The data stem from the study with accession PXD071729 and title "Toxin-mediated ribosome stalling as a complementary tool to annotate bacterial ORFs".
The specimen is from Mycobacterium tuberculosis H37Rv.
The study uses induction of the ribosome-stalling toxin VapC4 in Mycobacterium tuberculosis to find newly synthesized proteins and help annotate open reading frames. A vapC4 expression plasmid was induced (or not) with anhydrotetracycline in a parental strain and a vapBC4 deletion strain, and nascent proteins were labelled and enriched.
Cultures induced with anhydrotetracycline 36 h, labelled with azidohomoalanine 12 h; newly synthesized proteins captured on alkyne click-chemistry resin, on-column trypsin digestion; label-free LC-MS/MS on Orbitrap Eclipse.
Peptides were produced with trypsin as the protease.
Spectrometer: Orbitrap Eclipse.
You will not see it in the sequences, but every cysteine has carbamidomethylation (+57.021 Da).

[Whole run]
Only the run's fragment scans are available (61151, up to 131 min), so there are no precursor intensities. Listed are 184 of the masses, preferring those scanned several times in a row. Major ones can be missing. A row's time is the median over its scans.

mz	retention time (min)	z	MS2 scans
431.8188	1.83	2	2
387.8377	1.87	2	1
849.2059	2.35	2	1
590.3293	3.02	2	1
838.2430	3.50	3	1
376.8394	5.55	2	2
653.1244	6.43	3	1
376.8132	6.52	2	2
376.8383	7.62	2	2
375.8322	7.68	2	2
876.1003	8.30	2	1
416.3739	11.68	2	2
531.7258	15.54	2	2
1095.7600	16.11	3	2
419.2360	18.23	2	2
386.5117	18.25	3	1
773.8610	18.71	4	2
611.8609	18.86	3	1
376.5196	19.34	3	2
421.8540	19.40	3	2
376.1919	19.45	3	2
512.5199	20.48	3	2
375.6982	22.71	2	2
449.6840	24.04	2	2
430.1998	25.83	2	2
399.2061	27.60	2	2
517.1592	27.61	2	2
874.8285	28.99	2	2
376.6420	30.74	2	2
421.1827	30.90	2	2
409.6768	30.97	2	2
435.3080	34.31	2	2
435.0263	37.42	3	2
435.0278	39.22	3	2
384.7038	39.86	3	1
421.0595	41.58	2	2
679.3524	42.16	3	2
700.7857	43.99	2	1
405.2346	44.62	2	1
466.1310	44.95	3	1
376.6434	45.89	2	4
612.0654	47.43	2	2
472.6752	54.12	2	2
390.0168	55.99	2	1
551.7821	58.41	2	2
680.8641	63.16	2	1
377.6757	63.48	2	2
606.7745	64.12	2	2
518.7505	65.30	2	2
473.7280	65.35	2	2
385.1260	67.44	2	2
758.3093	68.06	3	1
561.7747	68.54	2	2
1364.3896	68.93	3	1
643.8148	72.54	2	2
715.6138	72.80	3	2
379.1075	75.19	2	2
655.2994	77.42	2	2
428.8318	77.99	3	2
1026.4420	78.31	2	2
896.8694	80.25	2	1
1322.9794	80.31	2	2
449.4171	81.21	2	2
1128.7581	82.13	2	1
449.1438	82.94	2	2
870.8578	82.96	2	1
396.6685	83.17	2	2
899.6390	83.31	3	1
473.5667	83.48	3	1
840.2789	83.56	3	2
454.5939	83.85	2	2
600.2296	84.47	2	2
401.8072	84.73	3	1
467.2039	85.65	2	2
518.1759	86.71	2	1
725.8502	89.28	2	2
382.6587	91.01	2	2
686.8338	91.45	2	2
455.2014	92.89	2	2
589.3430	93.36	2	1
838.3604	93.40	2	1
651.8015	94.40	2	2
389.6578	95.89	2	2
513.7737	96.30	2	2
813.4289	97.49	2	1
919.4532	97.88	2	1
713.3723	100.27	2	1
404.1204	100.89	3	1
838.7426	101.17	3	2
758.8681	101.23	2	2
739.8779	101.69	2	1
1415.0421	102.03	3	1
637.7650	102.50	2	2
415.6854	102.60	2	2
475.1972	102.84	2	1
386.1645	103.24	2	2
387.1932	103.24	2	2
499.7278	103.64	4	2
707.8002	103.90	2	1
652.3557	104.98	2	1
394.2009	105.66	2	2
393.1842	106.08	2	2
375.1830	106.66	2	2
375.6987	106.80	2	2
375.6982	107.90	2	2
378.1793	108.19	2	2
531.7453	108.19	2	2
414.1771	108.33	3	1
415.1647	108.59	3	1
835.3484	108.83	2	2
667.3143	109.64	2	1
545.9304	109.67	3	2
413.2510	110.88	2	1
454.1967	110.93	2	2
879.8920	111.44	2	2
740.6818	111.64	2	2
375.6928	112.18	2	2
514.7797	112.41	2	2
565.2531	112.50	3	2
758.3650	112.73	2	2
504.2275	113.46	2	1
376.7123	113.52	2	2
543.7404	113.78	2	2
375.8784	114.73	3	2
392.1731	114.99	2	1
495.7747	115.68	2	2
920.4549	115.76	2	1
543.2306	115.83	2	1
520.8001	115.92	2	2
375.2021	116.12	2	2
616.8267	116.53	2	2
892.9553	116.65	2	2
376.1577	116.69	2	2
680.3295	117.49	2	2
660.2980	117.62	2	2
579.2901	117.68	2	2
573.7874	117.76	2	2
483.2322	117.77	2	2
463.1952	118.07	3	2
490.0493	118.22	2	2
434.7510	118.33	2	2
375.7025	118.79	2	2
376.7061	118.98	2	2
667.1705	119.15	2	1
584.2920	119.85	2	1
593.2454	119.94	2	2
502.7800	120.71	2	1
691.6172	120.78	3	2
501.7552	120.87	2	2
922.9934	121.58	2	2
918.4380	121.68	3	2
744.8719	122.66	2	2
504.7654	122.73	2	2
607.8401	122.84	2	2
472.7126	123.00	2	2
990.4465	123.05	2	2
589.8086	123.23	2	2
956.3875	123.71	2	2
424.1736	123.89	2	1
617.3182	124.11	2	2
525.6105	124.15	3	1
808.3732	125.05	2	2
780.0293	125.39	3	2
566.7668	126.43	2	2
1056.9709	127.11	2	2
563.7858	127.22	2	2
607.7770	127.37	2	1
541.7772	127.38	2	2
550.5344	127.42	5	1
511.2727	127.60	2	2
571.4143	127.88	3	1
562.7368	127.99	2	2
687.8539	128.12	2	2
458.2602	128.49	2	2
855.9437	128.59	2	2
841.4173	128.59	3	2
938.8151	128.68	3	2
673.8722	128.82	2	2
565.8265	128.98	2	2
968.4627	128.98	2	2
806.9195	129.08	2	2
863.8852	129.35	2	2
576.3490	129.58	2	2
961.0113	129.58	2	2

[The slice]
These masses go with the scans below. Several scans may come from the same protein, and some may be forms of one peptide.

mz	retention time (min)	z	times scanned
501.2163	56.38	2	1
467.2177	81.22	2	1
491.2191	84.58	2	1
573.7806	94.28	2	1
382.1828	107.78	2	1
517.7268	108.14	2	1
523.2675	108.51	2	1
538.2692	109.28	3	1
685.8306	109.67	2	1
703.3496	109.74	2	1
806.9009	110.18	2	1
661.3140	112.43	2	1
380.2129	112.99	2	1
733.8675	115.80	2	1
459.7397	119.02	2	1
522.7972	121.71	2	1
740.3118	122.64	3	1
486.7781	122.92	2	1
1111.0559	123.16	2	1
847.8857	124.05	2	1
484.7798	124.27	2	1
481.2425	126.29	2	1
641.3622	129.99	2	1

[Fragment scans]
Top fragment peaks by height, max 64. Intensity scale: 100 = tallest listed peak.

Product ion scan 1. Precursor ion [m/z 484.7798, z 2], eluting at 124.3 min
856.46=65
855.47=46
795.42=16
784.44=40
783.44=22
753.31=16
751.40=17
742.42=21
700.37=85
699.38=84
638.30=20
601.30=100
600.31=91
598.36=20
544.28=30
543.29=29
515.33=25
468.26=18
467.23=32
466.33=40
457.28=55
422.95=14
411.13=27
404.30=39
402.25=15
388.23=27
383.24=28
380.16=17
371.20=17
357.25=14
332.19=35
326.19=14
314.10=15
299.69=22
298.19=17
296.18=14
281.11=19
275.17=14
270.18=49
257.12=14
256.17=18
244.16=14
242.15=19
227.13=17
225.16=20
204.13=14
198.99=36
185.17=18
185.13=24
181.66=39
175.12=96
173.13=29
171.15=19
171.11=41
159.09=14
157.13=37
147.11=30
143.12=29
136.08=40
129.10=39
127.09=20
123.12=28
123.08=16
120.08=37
Call: IGVVGPNGAGK
P(correct): 0.99
Alternatives: nothing close
Assignments: 129.10 y1-H2O | 143.12 a2 | 147.11 y1 | 171.11 b2 | 204.13 y2 | 256.17 internal-GVV | 270.18 b3 | 275.17 y3 | 332.19 y4 | 543.29 y6 | 600.31 y7 | 699.38 y8 | 855.47 y10

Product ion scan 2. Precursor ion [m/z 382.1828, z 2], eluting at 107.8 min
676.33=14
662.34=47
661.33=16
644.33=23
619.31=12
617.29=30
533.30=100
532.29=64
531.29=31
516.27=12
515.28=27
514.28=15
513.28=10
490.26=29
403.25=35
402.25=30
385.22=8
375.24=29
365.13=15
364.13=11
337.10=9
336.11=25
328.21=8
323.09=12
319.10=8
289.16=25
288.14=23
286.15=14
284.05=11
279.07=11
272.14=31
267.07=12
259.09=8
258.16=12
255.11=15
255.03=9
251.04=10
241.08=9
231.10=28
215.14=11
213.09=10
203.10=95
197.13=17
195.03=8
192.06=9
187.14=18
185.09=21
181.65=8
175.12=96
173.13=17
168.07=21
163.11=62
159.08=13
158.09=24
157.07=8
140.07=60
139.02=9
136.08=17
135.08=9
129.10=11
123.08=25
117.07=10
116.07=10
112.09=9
Call: SGEDSIR
P(correct): 0.90
Alternatives: nothing close
Assignments: 112.09 imm(R-NH3) | 117.07 a2 | 158.09 y1-NH3 | 175.12 y1 | 375.24 y3 | 490.26 y4 | 619.31 y5 | 676.33 y6

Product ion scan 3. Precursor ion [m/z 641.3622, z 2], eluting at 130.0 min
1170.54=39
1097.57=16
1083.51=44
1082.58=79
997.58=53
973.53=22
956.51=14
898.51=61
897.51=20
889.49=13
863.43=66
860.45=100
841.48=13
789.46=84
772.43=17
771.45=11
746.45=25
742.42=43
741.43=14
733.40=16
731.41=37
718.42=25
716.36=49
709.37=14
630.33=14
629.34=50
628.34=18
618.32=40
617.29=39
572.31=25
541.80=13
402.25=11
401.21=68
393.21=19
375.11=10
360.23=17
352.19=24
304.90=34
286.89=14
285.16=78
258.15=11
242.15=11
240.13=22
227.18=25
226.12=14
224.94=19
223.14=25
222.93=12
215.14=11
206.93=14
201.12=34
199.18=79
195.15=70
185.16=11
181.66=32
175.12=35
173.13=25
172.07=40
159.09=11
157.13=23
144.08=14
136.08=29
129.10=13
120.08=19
Call: NGIVGVIGPN(+0.98)GVGK
P(correct): 0.95
Alternatives: nothing close
Assignments: 129.10 y1-H2O | 144.08 a2 | 172.07 b2 | 285.16 b3 | 360.23 y4 | 572.31 y6 | 629.34 y7 | 742.42 y8 | 789.46 b9-H2O | 841.48 y9 | 898.51 y10 | 997.58 y11

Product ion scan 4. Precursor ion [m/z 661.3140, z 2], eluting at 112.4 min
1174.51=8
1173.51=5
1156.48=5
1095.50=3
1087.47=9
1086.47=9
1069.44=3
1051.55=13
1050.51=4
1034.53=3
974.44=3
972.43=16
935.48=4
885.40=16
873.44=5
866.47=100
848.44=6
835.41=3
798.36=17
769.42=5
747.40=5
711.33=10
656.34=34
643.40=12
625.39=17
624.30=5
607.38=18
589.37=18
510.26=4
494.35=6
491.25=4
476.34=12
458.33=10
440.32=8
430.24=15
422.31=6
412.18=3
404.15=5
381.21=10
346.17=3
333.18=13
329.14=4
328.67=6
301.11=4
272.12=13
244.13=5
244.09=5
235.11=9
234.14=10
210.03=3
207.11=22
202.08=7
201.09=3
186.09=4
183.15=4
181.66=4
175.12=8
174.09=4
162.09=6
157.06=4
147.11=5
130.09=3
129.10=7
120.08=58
Call: GDVDSTTAATLDR
P(correct): 0.90
Alternatives: nothing close
Assignments: 175.12 y1 | 244.13 a3 | 272.12 b3 | 624.30 y12-NH3^2 | 747.40 y7 | 848.44 y8 | 935.48 y9 | 1050.51 y10
Probably mixed in: FSNSSSSNEFSK, 2+, precursor 660.79. Ions: 147.11 y1 | 234.14 y2 | 235.11 b2 | 381.21 y3 | 510.26 y4 | 711.33 y6 | 798.36 y7 | 885.40 y8 | 972.43 y9 | 1086.47 y10

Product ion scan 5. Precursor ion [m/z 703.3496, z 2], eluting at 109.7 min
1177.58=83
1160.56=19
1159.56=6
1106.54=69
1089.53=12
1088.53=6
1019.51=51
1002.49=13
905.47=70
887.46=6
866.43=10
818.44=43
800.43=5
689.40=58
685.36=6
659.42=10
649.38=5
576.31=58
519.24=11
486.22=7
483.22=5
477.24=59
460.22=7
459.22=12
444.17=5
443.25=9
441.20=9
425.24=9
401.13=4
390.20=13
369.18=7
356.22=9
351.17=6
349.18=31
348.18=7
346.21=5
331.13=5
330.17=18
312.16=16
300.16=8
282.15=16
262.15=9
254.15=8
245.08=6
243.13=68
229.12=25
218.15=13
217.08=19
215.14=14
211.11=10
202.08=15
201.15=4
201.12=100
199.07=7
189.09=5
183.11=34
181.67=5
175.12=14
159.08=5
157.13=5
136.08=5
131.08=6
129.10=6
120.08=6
Call: EVASNSELVQSSR
P(correct): 0.99
Alternatives: nothing close
Assignments: 131.08 internal-AS-CO | 159.08 internal-AS | 175.12 y1 | 189.09 internal-SE-CO | 199.07 internal-SE-H2O | 201.12 a2 | 202.08 internal-SN | 211.11 b2-H2O | 215.14 internal-EL-CO | 217.08 internal-SE | 229.12 b2 | 243.13 internal-EL | 262.15 y2 | 282.15 b3-H2O | 300.16 b3 | 312.16 internal-SEL-H2O | 330.17 internal-SEL | 331.13 internal-NSE | 349.18 y3 | 369.18 b4-H2O | 460.22 y4-NH3 | 477.24 y4 | 483.22 b5-H2O | 576.31 y5 | 689.40 y6 | 800.43 y7-H2O | 818.44 y7 | 887.46 y8-H2O | 905.47 y8 | 1002.49 y9-NH3 | 1019.51 y9 | 1088.53 y10-H2O | 1089.53 y10-NH3 | 1106.54 y10 | 1159.56 y11-H2O | 1160.56 y11-NH3 | 1177.58 y11

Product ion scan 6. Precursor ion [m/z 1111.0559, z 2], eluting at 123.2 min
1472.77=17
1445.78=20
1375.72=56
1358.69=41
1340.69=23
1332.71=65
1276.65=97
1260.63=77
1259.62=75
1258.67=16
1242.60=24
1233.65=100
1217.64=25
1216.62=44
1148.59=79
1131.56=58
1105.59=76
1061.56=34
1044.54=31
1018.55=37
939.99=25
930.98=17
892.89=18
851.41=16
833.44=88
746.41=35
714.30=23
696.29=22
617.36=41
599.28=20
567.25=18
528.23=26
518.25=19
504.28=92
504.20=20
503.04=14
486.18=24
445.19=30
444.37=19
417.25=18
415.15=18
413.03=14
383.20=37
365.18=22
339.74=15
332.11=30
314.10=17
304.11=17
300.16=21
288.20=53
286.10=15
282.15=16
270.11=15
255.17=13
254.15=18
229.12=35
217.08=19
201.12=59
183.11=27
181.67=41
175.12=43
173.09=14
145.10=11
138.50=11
Call: EVASNSELVQSSRSEVTELR at M+1
P(correct): 0.75
Alternatives: EVASNSELVQ(+0.98)SSRSEVTELR 0.10
Assignments, taking the likeliest candidate: 175.12 y1 | 201.12 a2 | 229.12 b2 | 282.15 b3-H2O | 288.20 y2 | 300.16 b3 | 417.25 y3 | 617.36 y5 | 746.41 y6 | 833.44 y7

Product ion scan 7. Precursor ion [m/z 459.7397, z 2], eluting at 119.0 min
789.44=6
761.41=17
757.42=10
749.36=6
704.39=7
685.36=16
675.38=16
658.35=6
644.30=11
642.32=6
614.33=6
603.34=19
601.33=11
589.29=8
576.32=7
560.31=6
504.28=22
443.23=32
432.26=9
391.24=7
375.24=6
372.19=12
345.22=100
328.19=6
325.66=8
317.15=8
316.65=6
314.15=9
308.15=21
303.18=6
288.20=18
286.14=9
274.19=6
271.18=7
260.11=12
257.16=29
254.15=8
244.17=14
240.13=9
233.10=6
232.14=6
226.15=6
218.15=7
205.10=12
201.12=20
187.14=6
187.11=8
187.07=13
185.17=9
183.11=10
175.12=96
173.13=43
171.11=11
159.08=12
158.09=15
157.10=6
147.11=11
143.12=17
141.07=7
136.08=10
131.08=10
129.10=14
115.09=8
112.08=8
Call: TVGAAEDVR at M+1
P(correct): 0.95
Alternatives: nothing close
Assignments: 158.09 y1-NH3 | 173.13 a2 | 175.12 y1 | 183.11 b2-H2O | 201.12 b2 | 240.13 b3-H2O | 257.16 y2-NH3 | 274.19 y2 | 286.14 y5-H2O^2 | 372.19 y3-NH3 | 589.29 y5 | 642.32 y6-H2O | 644.30 b7

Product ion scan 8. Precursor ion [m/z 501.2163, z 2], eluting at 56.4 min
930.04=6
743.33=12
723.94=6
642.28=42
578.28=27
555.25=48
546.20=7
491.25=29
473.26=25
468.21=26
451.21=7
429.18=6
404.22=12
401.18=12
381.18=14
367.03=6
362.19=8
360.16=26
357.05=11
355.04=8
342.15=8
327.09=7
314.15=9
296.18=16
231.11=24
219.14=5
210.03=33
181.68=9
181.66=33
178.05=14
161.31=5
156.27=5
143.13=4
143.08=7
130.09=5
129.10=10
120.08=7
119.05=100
Call: (-17.03)-QFTSSSSM(+15.99)K
P(correct): 0.99
Alternatives: nothing close
Assignments: 120.08 imm(F) | 129.10 y1-H2O | 130.09 y1-NH3 | 231.11 a2 | 342.15 b3-H2O | 360.16 b3 | 381.18 y3 | 404.22 y4-CH4SO | 429.18 b4-H2O | 468.21 y4 | 491.25 y5-CH4SO | 555.25 y5 | 578.28 y6-CH4SO | 642.28 y6 | 743.33 y7

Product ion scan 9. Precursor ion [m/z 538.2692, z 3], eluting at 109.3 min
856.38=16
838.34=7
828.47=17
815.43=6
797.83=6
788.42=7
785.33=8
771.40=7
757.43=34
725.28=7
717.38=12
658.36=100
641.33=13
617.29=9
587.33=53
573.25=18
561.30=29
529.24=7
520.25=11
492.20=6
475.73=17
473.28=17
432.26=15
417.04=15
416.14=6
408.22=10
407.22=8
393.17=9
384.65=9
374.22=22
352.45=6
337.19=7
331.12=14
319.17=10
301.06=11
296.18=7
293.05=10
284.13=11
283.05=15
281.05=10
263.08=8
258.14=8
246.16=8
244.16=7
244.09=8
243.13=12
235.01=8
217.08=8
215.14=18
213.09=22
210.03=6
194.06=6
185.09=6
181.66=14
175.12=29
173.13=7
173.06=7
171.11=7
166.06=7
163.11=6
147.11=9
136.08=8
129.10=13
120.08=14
Call: IESENPDAVANVQAR
P(correct): 0.99
Alternatives: nothing close
Assignments: 171.11 internal-AV | 175.12 y1 | 185.09 internal-PD-CO | 213.09 internal-PD | 215.14 a2 | 217.08 internal-ES | 243.13 b2 | 244.09 internal-EN | 246.16 y2 | 284.13 internal-PDA | 331.12 internal-SEN | 374.22 y3 | 473.28 y4 | 573.25 b5 | 587.33 y5 | 641.33 y6-NH3 | 658.36 y6 | 757.43 y7 | 785.33 b7 | 828.47 y8

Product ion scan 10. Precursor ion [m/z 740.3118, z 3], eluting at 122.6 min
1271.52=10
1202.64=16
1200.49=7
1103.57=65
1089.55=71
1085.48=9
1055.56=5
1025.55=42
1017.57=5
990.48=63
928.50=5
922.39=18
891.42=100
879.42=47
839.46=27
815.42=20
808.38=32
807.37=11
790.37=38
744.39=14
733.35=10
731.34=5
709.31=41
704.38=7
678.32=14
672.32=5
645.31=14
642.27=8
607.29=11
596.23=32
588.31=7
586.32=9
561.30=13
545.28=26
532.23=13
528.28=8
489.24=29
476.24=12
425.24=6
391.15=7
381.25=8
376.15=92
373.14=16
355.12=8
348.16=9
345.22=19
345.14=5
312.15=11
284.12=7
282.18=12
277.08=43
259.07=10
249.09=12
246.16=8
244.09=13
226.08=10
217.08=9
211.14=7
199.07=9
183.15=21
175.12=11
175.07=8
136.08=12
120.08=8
Call: SDEQFAAAQADYDEAMTEAR
P(correct): 0.90
Alternatives: nothing close
Assignments: 120.08 imm(F) | 136.08 imm(Y) | 175.07 a2 | 175.12 y1 | 246.16 y2 | 476.24 y4 | 607.29 y5 | 678.32 y6 | 807.37 y7 | 922.39 y8 | 1200.49 y10 | 1271.52 y11
Probably mixed in: M(+15.99)EVLVTGGDTDLGR, 2+, precursor 739.86. Ions: 277.08 b2 | 345.22 y3 | 376.15 b3 | 489.24 b4 | 561.30 y5 | 588.31 b5 | 733.35 y7 | 790.37 y8 | 891.42 y9 | 990.48 y10 | 1103.57 y11 | 1202.64 y12

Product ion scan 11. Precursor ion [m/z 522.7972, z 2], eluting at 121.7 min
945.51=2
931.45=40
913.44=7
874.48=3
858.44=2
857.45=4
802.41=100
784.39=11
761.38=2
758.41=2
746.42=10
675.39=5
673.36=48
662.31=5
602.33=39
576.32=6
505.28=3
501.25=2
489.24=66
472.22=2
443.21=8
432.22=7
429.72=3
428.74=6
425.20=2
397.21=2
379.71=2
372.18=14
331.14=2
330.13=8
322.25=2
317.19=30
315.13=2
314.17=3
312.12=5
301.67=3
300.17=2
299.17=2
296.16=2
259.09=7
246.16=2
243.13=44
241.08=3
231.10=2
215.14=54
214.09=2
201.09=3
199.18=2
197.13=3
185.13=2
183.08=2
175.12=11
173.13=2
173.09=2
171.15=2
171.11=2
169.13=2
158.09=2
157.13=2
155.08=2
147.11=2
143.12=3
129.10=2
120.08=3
Call: VAQAVACVVK
P(correct): 0.90
Alternatives: nothing close
Assignments: 129.10 y1-H2O | 143.12 a2 | 147.11 y1 | 171.11 b2 | 299.17 b3 | 505.28 y4 | 576.32 y5 | 675.39 y6 | 746.42 y7 | 857.45 y8-NH3 | 874.48 y8
Probably mixed in: IEEALGDAAR, 2+, precursor 522.77. Ions: 175.12 y1 | 243.13 b2 | 246.16 y2 | 317.19 y3 | 372.18 b3 | 432.22 y4 | 443.21 b4 | 489.24 y5 | 602.33 y6 | 673.36 y7 | 802.41 y8 | 931.45 y9

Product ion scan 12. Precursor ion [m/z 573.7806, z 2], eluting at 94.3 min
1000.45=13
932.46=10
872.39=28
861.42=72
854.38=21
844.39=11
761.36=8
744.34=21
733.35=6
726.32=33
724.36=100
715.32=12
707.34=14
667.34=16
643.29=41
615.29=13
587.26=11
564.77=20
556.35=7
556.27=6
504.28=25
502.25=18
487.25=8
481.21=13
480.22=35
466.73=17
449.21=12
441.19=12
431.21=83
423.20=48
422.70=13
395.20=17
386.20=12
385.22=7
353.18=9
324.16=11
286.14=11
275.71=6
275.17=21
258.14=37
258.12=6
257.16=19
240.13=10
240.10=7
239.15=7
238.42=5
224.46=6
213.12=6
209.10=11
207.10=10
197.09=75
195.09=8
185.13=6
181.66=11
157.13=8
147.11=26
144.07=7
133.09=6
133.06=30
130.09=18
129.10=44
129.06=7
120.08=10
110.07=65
Call: (+42.01)-TAAHGYTQQK
P(correct): 0.99
Alternatives: nothing close
Assignments: 110.07 imm(H) | 129.10 y1-H2O | 130.09 y1-NH3 | 144.07 b1 | 147.11 y1 | 195.09 internal-HG | 197.09 b2-H2O | 209.10 internal-AH | 257.16 y2-H2O | 258.14 a3 | 275.17 y2 | 286.14 b3 | 385.22 y3-H2O | 386.20 y3-NH3 | 395.20 a4 | 422.70 y7-NH3^2 | 423.20 b4 | 431.21 y7^2 | 466.73 y8^2 | 480.22 b5 | 487.25 y4-NH3 | 502.25 y9^2 | 504.28 y4 | 564.77 p-H2O^2 | 615.29 a6 | 643.29 b6 | 667.34 y5 | 707.34 y6-NH3 | 724.36 y6 | 726.32 b7-H2O | 744.34 b7 | 844.39 y7-NH3 | 854.38 b8-H2O | 861.42 y7 | 872.39 b8 | 932.46 y8 | 1000.45 b9

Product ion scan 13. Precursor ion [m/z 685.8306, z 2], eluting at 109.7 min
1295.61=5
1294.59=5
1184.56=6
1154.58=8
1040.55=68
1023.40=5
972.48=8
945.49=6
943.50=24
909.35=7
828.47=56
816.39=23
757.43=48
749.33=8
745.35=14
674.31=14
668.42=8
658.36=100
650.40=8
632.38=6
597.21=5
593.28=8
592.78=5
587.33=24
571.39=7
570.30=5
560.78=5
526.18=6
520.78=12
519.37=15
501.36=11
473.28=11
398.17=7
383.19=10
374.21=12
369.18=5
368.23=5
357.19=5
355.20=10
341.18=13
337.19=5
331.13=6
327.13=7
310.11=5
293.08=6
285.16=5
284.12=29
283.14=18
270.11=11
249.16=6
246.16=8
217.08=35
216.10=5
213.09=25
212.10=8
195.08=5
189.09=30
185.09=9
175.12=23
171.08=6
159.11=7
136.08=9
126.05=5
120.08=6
Relative to scan 9, the neutral mass is about 242.14 Da lighter. The peaks in common include that scan's y1, y2, y3, y4, y5, y6, y7 and y8.
Call: SENPDAVANVQAR
P(correct): 0.90
Alternatives: nothing close
Assignments: 175.12 y1 | 185.09 internal-PD-CO | 189.09 a2 | 212.10 internal-NP | 213.09 internal-PD | 217.08 b2 | 246.16 y2 | 284.12 internal-PDA | 285.16 internal-VAN | 327.13 internal-NPD | 331.13 b3 | 357.19 y3-NH3 | 374.21 y3 | 383.19 internal-PDAV | 398.17 internal-NPDA | 473.28 y4 | 520.78 y10^2 | 526.18 b5-NH3 | 570.30 y5-NH3 | 587.33 y5 | 597.21 b6-NH3 | 658.36 y6 | 757.43 y7 | 828.47 y8 | 943.50 y9 | 1040.55 y10 | 1154.58 y11

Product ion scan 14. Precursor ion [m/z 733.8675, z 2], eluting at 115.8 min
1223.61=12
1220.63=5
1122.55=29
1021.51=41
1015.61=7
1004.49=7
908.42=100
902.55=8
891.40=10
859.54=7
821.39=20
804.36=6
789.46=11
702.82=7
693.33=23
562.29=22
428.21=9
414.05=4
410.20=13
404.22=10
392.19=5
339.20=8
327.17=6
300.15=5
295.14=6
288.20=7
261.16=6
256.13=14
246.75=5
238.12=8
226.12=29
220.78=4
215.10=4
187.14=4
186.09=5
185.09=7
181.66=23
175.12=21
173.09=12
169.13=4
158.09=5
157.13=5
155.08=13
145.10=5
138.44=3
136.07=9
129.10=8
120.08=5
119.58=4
Call: ATATTISQMSASAAR
P(correct): 0.99
Alternatives: nothing close
Assignments: 145.10 a2 | 155.08 b2-H2O | 158.09 y1-NH3 | 173.09 b2 | 175.12 y1 | 226.12 b3-H2O | 327.17 b4-H2O | 404.22 y4 | 428.21 b5-H2O | 562.29 y6 | 693.33 y7 | 804.36 y8-NH3 | 821.39 y8 | 891.40 y9-NH3 | 908.42 y9 | 1021.51 y10 | 1122.55 y11

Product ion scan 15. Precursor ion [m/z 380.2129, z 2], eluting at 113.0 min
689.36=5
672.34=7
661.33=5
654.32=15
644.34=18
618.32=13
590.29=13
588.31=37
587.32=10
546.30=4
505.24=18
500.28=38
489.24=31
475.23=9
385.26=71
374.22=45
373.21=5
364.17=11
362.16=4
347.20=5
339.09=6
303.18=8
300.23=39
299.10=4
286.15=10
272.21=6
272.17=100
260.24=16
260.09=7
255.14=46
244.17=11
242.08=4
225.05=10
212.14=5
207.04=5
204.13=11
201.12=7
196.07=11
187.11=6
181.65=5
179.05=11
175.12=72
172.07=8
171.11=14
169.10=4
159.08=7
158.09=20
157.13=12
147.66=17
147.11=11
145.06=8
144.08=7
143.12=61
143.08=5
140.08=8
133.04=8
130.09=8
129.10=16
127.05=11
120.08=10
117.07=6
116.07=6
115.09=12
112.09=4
Call: AVVDAAGR at M+1
P(correct): 0.98
Alternatives: nothing close
Assignments: 112.09 imm(R-NH3) | 143.12 a2 | 158.09 y1-NH3 | 171.11 b2 | 175.12 y1 | 286.15 y3-NH3 | 303.18 y3 | 374.22 y4 | 489.24 y5 | 588.31 y6

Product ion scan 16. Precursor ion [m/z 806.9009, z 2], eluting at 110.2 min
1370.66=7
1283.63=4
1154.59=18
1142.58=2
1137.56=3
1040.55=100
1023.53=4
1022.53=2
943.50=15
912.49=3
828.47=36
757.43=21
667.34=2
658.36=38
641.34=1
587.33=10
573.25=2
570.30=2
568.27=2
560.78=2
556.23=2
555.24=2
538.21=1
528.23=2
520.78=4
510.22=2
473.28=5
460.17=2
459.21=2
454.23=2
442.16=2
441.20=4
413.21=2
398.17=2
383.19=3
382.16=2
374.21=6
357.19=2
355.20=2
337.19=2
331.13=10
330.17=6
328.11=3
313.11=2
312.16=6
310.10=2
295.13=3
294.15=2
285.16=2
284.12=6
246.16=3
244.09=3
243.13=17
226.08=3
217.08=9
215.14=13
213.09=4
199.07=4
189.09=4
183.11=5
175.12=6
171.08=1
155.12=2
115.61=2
The same neutral mass as scan 9, at another charge. The peaks in common include scan 9's y1, y2, y3, y4, y5, y6, y7 and y8.
Call: IESENPDAVANVQAR
P(correct): 0.99
Alternatives: nothing close
Assignments: 175.12 y1 | 189.09 internal-ES-CO | 199.07 internal-ES-H2O | 213.09 internal-PD | 215.14 a2 | 217.08 internal-ES | 226.08 internal-EN-H2O | 243.13 b2 | 244.09 internal-EN | 246.16 y2 | 284.12 internal-PDA | 285.16 internal-VAN | 312.16 b3-H2O | 313.11 internal-SEN-H2O | 330.17 b3 | 331.13 internal-SEN | 357.19 y3-NH3 | 374.21 y3 | 383.19 internal-PDAV | 398.17 internal-NPDA | 441.20 b4-H2O | 454.23 internal-PDAVA | 459.21 b4 | 460.17 internal-ESEN | 473.28 y4 | 520.78 y10^2 | 555.24 b5-H2O | 556.23 b5-NH3 | 568.27 internal-PDAVAN | 570.30 y5-NH3 | 573.25 b5 | 587.33 y5 | 641.34 y6-NH3 | 658.36 y6 | 757.43 y7 | 828.47 y8 | 943.50 y9 | 1022.53 y10-H2O | 1023.53 y10-NH3 | 1040.55 y10 | 1137.56 y11-NH3 | 1154.59 y11 | 1283.63 y12 | 1370.66 y13

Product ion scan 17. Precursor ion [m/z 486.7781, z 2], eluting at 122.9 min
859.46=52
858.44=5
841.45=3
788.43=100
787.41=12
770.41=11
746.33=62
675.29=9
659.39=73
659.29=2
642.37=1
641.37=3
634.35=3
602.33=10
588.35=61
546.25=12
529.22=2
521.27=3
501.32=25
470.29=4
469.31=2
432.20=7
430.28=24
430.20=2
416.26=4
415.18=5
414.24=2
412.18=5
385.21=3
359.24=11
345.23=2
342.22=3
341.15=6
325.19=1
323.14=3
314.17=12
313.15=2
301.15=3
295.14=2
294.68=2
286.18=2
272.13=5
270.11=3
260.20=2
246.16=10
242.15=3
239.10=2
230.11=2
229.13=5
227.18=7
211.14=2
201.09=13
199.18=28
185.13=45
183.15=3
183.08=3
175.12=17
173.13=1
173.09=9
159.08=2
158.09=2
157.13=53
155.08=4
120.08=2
Call: LAEASAAIAR
P(correct): 0.99
Alternatives: nothing close
Assignments: 157.13 a2 | 158.09 y1-NH3 | 159.08 internal-AS | 173.09 internal-AE-CO | 175.12 y1 | 183.08 internal-AE-H2O | 185.13 b2 | 201.09 internal-AE | 229.13 y2-NH3 | 230.11 internal-ASA | 246.16 y2 | 272.13 internal-AEA | 286.18 a3 | 294.68 y6^2 | 301.15 internal-ASAA | 314.17 b3 | 342.22 y3-NH3 | 359.24 y3 | 385.21 b4 | 430.28 y4 | 501.32 y5 | 588.35 y6 | 641.37 y7-H2O | 642.37 y7-NH3 | 659.39 y7 | 770.41 y8-H2O | 788.43 y8 | 841.45 y9-H2O | 859.46 y9
Probably mixed in: LAGQGEAGLR, 2+, precursor 486.27. Ions: 242.15 b3 | 345.23 y3 | 416.26 y4 | 602.33 y6 | 787.41 y8 | 858.44 y9

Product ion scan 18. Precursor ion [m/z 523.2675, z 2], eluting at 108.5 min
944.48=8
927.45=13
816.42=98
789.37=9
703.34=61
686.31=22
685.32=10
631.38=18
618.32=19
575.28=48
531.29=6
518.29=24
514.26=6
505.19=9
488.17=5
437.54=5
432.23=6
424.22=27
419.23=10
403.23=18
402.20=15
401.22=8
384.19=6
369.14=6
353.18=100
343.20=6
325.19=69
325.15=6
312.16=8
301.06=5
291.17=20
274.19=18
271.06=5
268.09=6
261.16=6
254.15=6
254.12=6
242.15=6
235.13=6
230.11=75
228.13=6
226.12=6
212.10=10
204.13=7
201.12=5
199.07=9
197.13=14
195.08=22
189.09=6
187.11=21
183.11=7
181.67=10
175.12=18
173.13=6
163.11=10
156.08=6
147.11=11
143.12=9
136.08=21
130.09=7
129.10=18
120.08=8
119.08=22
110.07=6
Call: TQIQGDEVR
P(correct): 0.99
Alternatives: nothing close
Assignments: 175.12 y1 | 212.10 b2-H2O | 230.11 b2 | 242.15 internal-QI | 274.19 y2 | 325.19 b3-H2O | 343.20 b3 | 403.23 y3 | 514.26 p-H2O^2 | 575.28 y5 | 685.32 y6-H2O | 686.31 y6-NH3 | 703.34 y6 | 816.42 y7 | 927.45 y8-NH3 | 944.48 y8

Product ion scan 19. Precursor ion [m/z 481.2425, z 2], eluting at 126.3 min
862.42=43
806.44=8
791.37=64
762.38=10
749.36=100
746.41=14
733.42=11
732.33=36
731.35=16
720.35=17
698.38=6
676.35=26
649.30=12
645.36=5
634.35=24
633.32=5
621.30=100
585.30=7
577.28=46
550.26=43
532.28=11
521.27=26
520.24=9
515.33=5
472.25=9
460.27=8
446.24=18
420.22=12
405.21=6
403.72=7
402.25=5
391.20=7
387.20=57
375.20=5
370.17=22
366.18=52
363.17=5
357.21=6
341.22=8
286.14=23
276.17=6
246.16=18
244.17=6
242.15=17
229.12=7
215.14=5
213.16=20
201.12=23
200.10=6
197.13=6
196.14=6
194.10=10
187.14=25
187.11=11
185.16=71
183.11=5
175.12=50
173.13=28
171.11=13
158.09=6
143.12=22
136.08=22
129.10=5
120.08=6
Call: VADVMAEAR
P(correct): 0.99
Alternatives: nothing close
Assignments: 143.12 a2 | 158.09 y1-NH3 | 171.11 b2 | 175.12 y1 | 246.16 y2 | 286.14 b3 | 375.20 y3 | 446.24 y4 | 577.28 y5 | 676.35 y6 | 791.37 y7 | 862.42 y8

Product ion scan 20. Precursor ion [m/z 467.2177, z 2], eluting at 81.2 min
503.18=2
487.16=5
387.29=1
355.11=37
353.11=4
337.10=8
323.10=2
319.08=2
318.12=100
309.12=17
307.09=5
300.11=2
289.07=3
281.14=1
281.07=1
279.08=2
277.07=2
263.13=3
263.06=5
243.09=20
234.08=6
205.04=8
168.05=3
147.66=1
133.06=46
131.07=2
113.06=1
Call: AEEAAESAR
P(correct): 0.60
Alternatives: nothing close
Assignments: no ion series assigned

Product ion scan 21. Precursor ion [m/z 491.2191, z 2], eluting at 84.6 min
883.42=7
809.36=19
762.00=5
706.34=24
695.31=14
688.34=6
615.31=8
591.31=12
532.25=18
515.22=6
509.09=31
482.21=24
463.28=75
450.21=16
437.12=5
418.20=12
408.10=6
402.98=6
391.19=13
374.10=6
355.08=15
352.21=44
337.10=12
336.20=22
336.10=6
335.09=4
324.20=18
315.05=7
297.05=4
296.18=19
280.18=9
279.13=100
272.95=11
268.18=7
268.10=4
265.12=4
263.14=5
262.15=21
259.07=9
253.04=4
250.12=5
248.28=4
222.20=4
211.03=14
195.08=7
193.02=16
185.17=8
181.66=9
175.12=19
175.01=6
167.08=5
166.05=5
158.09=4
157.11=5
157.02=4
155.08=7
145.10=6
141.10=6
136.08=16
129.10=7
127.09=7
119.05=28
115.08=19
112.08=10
Call: QM(+15.99)DTVESR
P(correct): 0.99
Alternatives: nothing close
Assignments: 157.11 y1-H2O | 158.09 y1-NH3 | 175.12 y1 | 259.07 b2-NH3 | 262.15 y2 | 374.10 b3-NH3 | 391.19 y3 | 482.21 p-H2O^2 | 591.31 y5 | 706.34 y6

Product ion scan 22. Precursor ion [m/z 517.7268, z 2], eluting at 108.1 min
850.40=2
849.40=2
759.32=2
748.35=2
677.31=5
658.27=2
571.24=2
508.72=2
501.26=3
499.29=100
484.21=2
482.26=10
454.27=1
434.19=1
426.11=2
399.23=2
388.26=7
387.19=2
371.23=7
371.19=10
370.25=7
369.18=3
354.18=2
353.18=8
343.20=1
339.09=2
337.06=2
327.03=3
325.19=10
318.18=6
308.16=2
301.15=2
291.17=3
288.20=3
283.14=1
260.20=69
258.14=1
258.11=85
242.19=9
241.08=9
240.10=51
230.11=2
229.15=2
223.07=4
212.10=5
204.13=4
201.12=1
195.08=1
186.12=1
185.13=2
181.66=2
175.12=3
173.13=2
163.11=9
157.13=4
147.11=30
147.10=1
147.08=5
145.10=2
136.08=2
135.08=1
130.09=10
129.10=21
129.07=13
Call: QFTSSSSM(+31.99)K
P(correct): 0.40
Alternatives: nothing close
Assignments: 129.10 y1-H2O | 130.09 y1-NH3 | 147.11 y1 | 484.21 y4 | 508.72 p-H2O^2 | 571.24 y5 | 658.27 y6 | 759.32 y7

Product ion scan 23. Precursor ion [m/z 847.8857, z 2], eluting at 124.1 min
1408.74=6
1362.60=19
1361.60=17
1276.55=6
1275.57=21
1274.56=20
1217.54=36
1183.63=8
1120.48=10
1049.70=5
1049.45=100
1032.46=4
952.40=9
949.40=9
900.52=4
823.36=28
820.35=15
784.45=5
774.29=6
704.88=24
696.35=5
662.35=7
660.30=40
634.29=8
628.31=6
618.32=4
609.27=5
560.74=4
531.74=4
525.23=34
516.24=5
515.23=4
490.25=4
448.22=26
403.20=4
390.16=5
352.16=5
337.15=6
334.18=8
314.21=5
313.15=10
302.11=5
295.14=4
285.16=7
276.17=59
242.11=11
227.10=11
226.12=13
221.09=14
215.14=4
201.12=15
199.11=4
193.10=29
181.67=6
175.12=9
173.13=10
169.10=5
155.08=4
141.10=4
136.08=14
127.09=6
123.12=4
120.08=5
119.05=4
Call: GYLSGPAPEYPDGDTR
P(correct): 0.99
Alternatives: nothing close
Assignments: 127.09 internal-GP-CO | 136.08 imm(Y) | 141.10 internal-PA-CO | 155.08 internal-GP | 169.10 internal-PA | 173.13 internal-LS-CO | 175.12 y1 | 193.10 a2 | 199.11 internal-PE-CO | 201.12 internal-LS | 221.09 b2 | 226.12 internal-GPA | 227.10 internal-PE | 242.11 internal-SGP | 276.17 y2 | 313.15 internal-SGPA | 334.18 b3 | 390.16 internal-PEY | 403.20 b4-H2O | 448.22 y4 | 525.23 y9^2 | 560.74 y10^2 | 609.27 y11^2 | 628.31 b7-H2O | 660.30 y6 | 823.36 y7 | 952.40 y8 | 1049.45 y9 | 1120.48 y10 | 1217.54 y11 | 1274.56 y12 | 1275.57 y12+i | 1361.60 y13 | 1362.60 y13+i

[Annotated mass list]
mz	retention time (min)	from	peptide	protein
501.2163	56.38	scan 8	(-17.03)-QFTSSSSM(+15.99)K	KRT16 of Homo sapiens (or a close relative), a contaminant
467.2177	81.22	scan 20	AEEAAESAR (uncertain)	Conserved protein (P96874), if the peptide is right
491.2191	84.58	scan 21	QM(+15.99)DTVESR	Rv2219
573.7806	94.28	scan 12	(+42.01)-TAAHGYTQQK	ricR
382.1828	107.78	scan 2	SGEDSIR	bkdC
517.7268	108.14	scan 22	QFTSSSSM(+31.99)K (only a guess)	KRT16 of Homo sapiens (or a close relative), a contaminant, if the peptide is right
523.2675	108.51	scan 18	TQIQGDEVR	Rv0566c
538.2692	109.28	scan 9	IESENPDAVANVQAR	acpM
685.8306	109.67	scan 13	SENPDAVANVQAR	acpM
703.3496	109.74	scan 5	EVASNSELVQSSR	KRT16 of Homo sapiens (or a close relative), a contaminant
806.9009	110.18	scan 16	IESENPDAVANVQAR	acpM
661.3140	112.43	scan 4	GDVDSTTAATLDR	Rv1364c (or a close relative)
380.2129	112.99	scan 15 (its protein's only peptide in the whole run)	AVVDAAGR at M+1	vapB27 (rests on one peptide)
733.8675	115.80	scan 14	ATATTISQMSASAAR	echA8
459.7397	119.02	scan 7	TVGAAEDVR at M+1	Rv1364c (or a close relative)
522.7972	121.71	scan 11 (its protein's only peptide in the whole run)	VAQAVACVVK	Rv0479c (rests on one peptide)
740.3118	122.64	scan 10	SDEQFAAAQADYDEAMTEAR	atpF
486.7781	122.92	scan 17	LAEASAAIAR	ricR
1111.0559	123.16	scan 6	EVASNSELVQSSRSEVTELR at M+1 (uncertain)	KRT16 of Homo sapiens (or a close relative), a contaminant
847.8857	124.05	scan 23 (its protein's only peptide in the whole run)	GYLSGPAPEYPDGDTR	Possible oxidoreductase (O50397) (rests on one peptide)
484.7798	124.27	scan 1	IGVVGPNGAGK	ettA
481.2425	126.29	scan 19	VADVMAEAR	Conserved protein (P96874)
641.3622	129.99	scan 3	NGIVGVIGPN(+0.98)GVGK	ettA

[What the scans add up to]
- Scans 1 and 3: 2 peptides of Energy-dependent translational throttle protein EttA (ettA, P9WQK3). These scans cover residues 34-44 and 347-360 of its 558 residues.
- Scans 4 and 7: 2 peptides of Multidomain regulatory protein Rv1364c (Rv1364c, P9WLZ7). These scans cover residues 10-18 and 563-575 of its 653 residues. Each could also come from a close relative.
- Scans 5, 6 and 8: 3 peptides of Keratin, type I cytoskeletal 16 (KRT16, P08779, Homo sapiens), a common contaminant. These scans cover residues 7-15 and 318-337 of its 473 residues. Scan 22 may belong here too.
- Scans 9, 13 and 16: 2 peptides of Meromycolate extension acyl carrier protein (acpM, P9WQF3). These scans cover residues 95-109 of its 115 residues.
- Scans 12 and 17: 2 peptides of Copper-sensing transcriptional repressor RicR (ricR, O07434). These scans cover residues 2-11 and 83-92 of its 96 residues.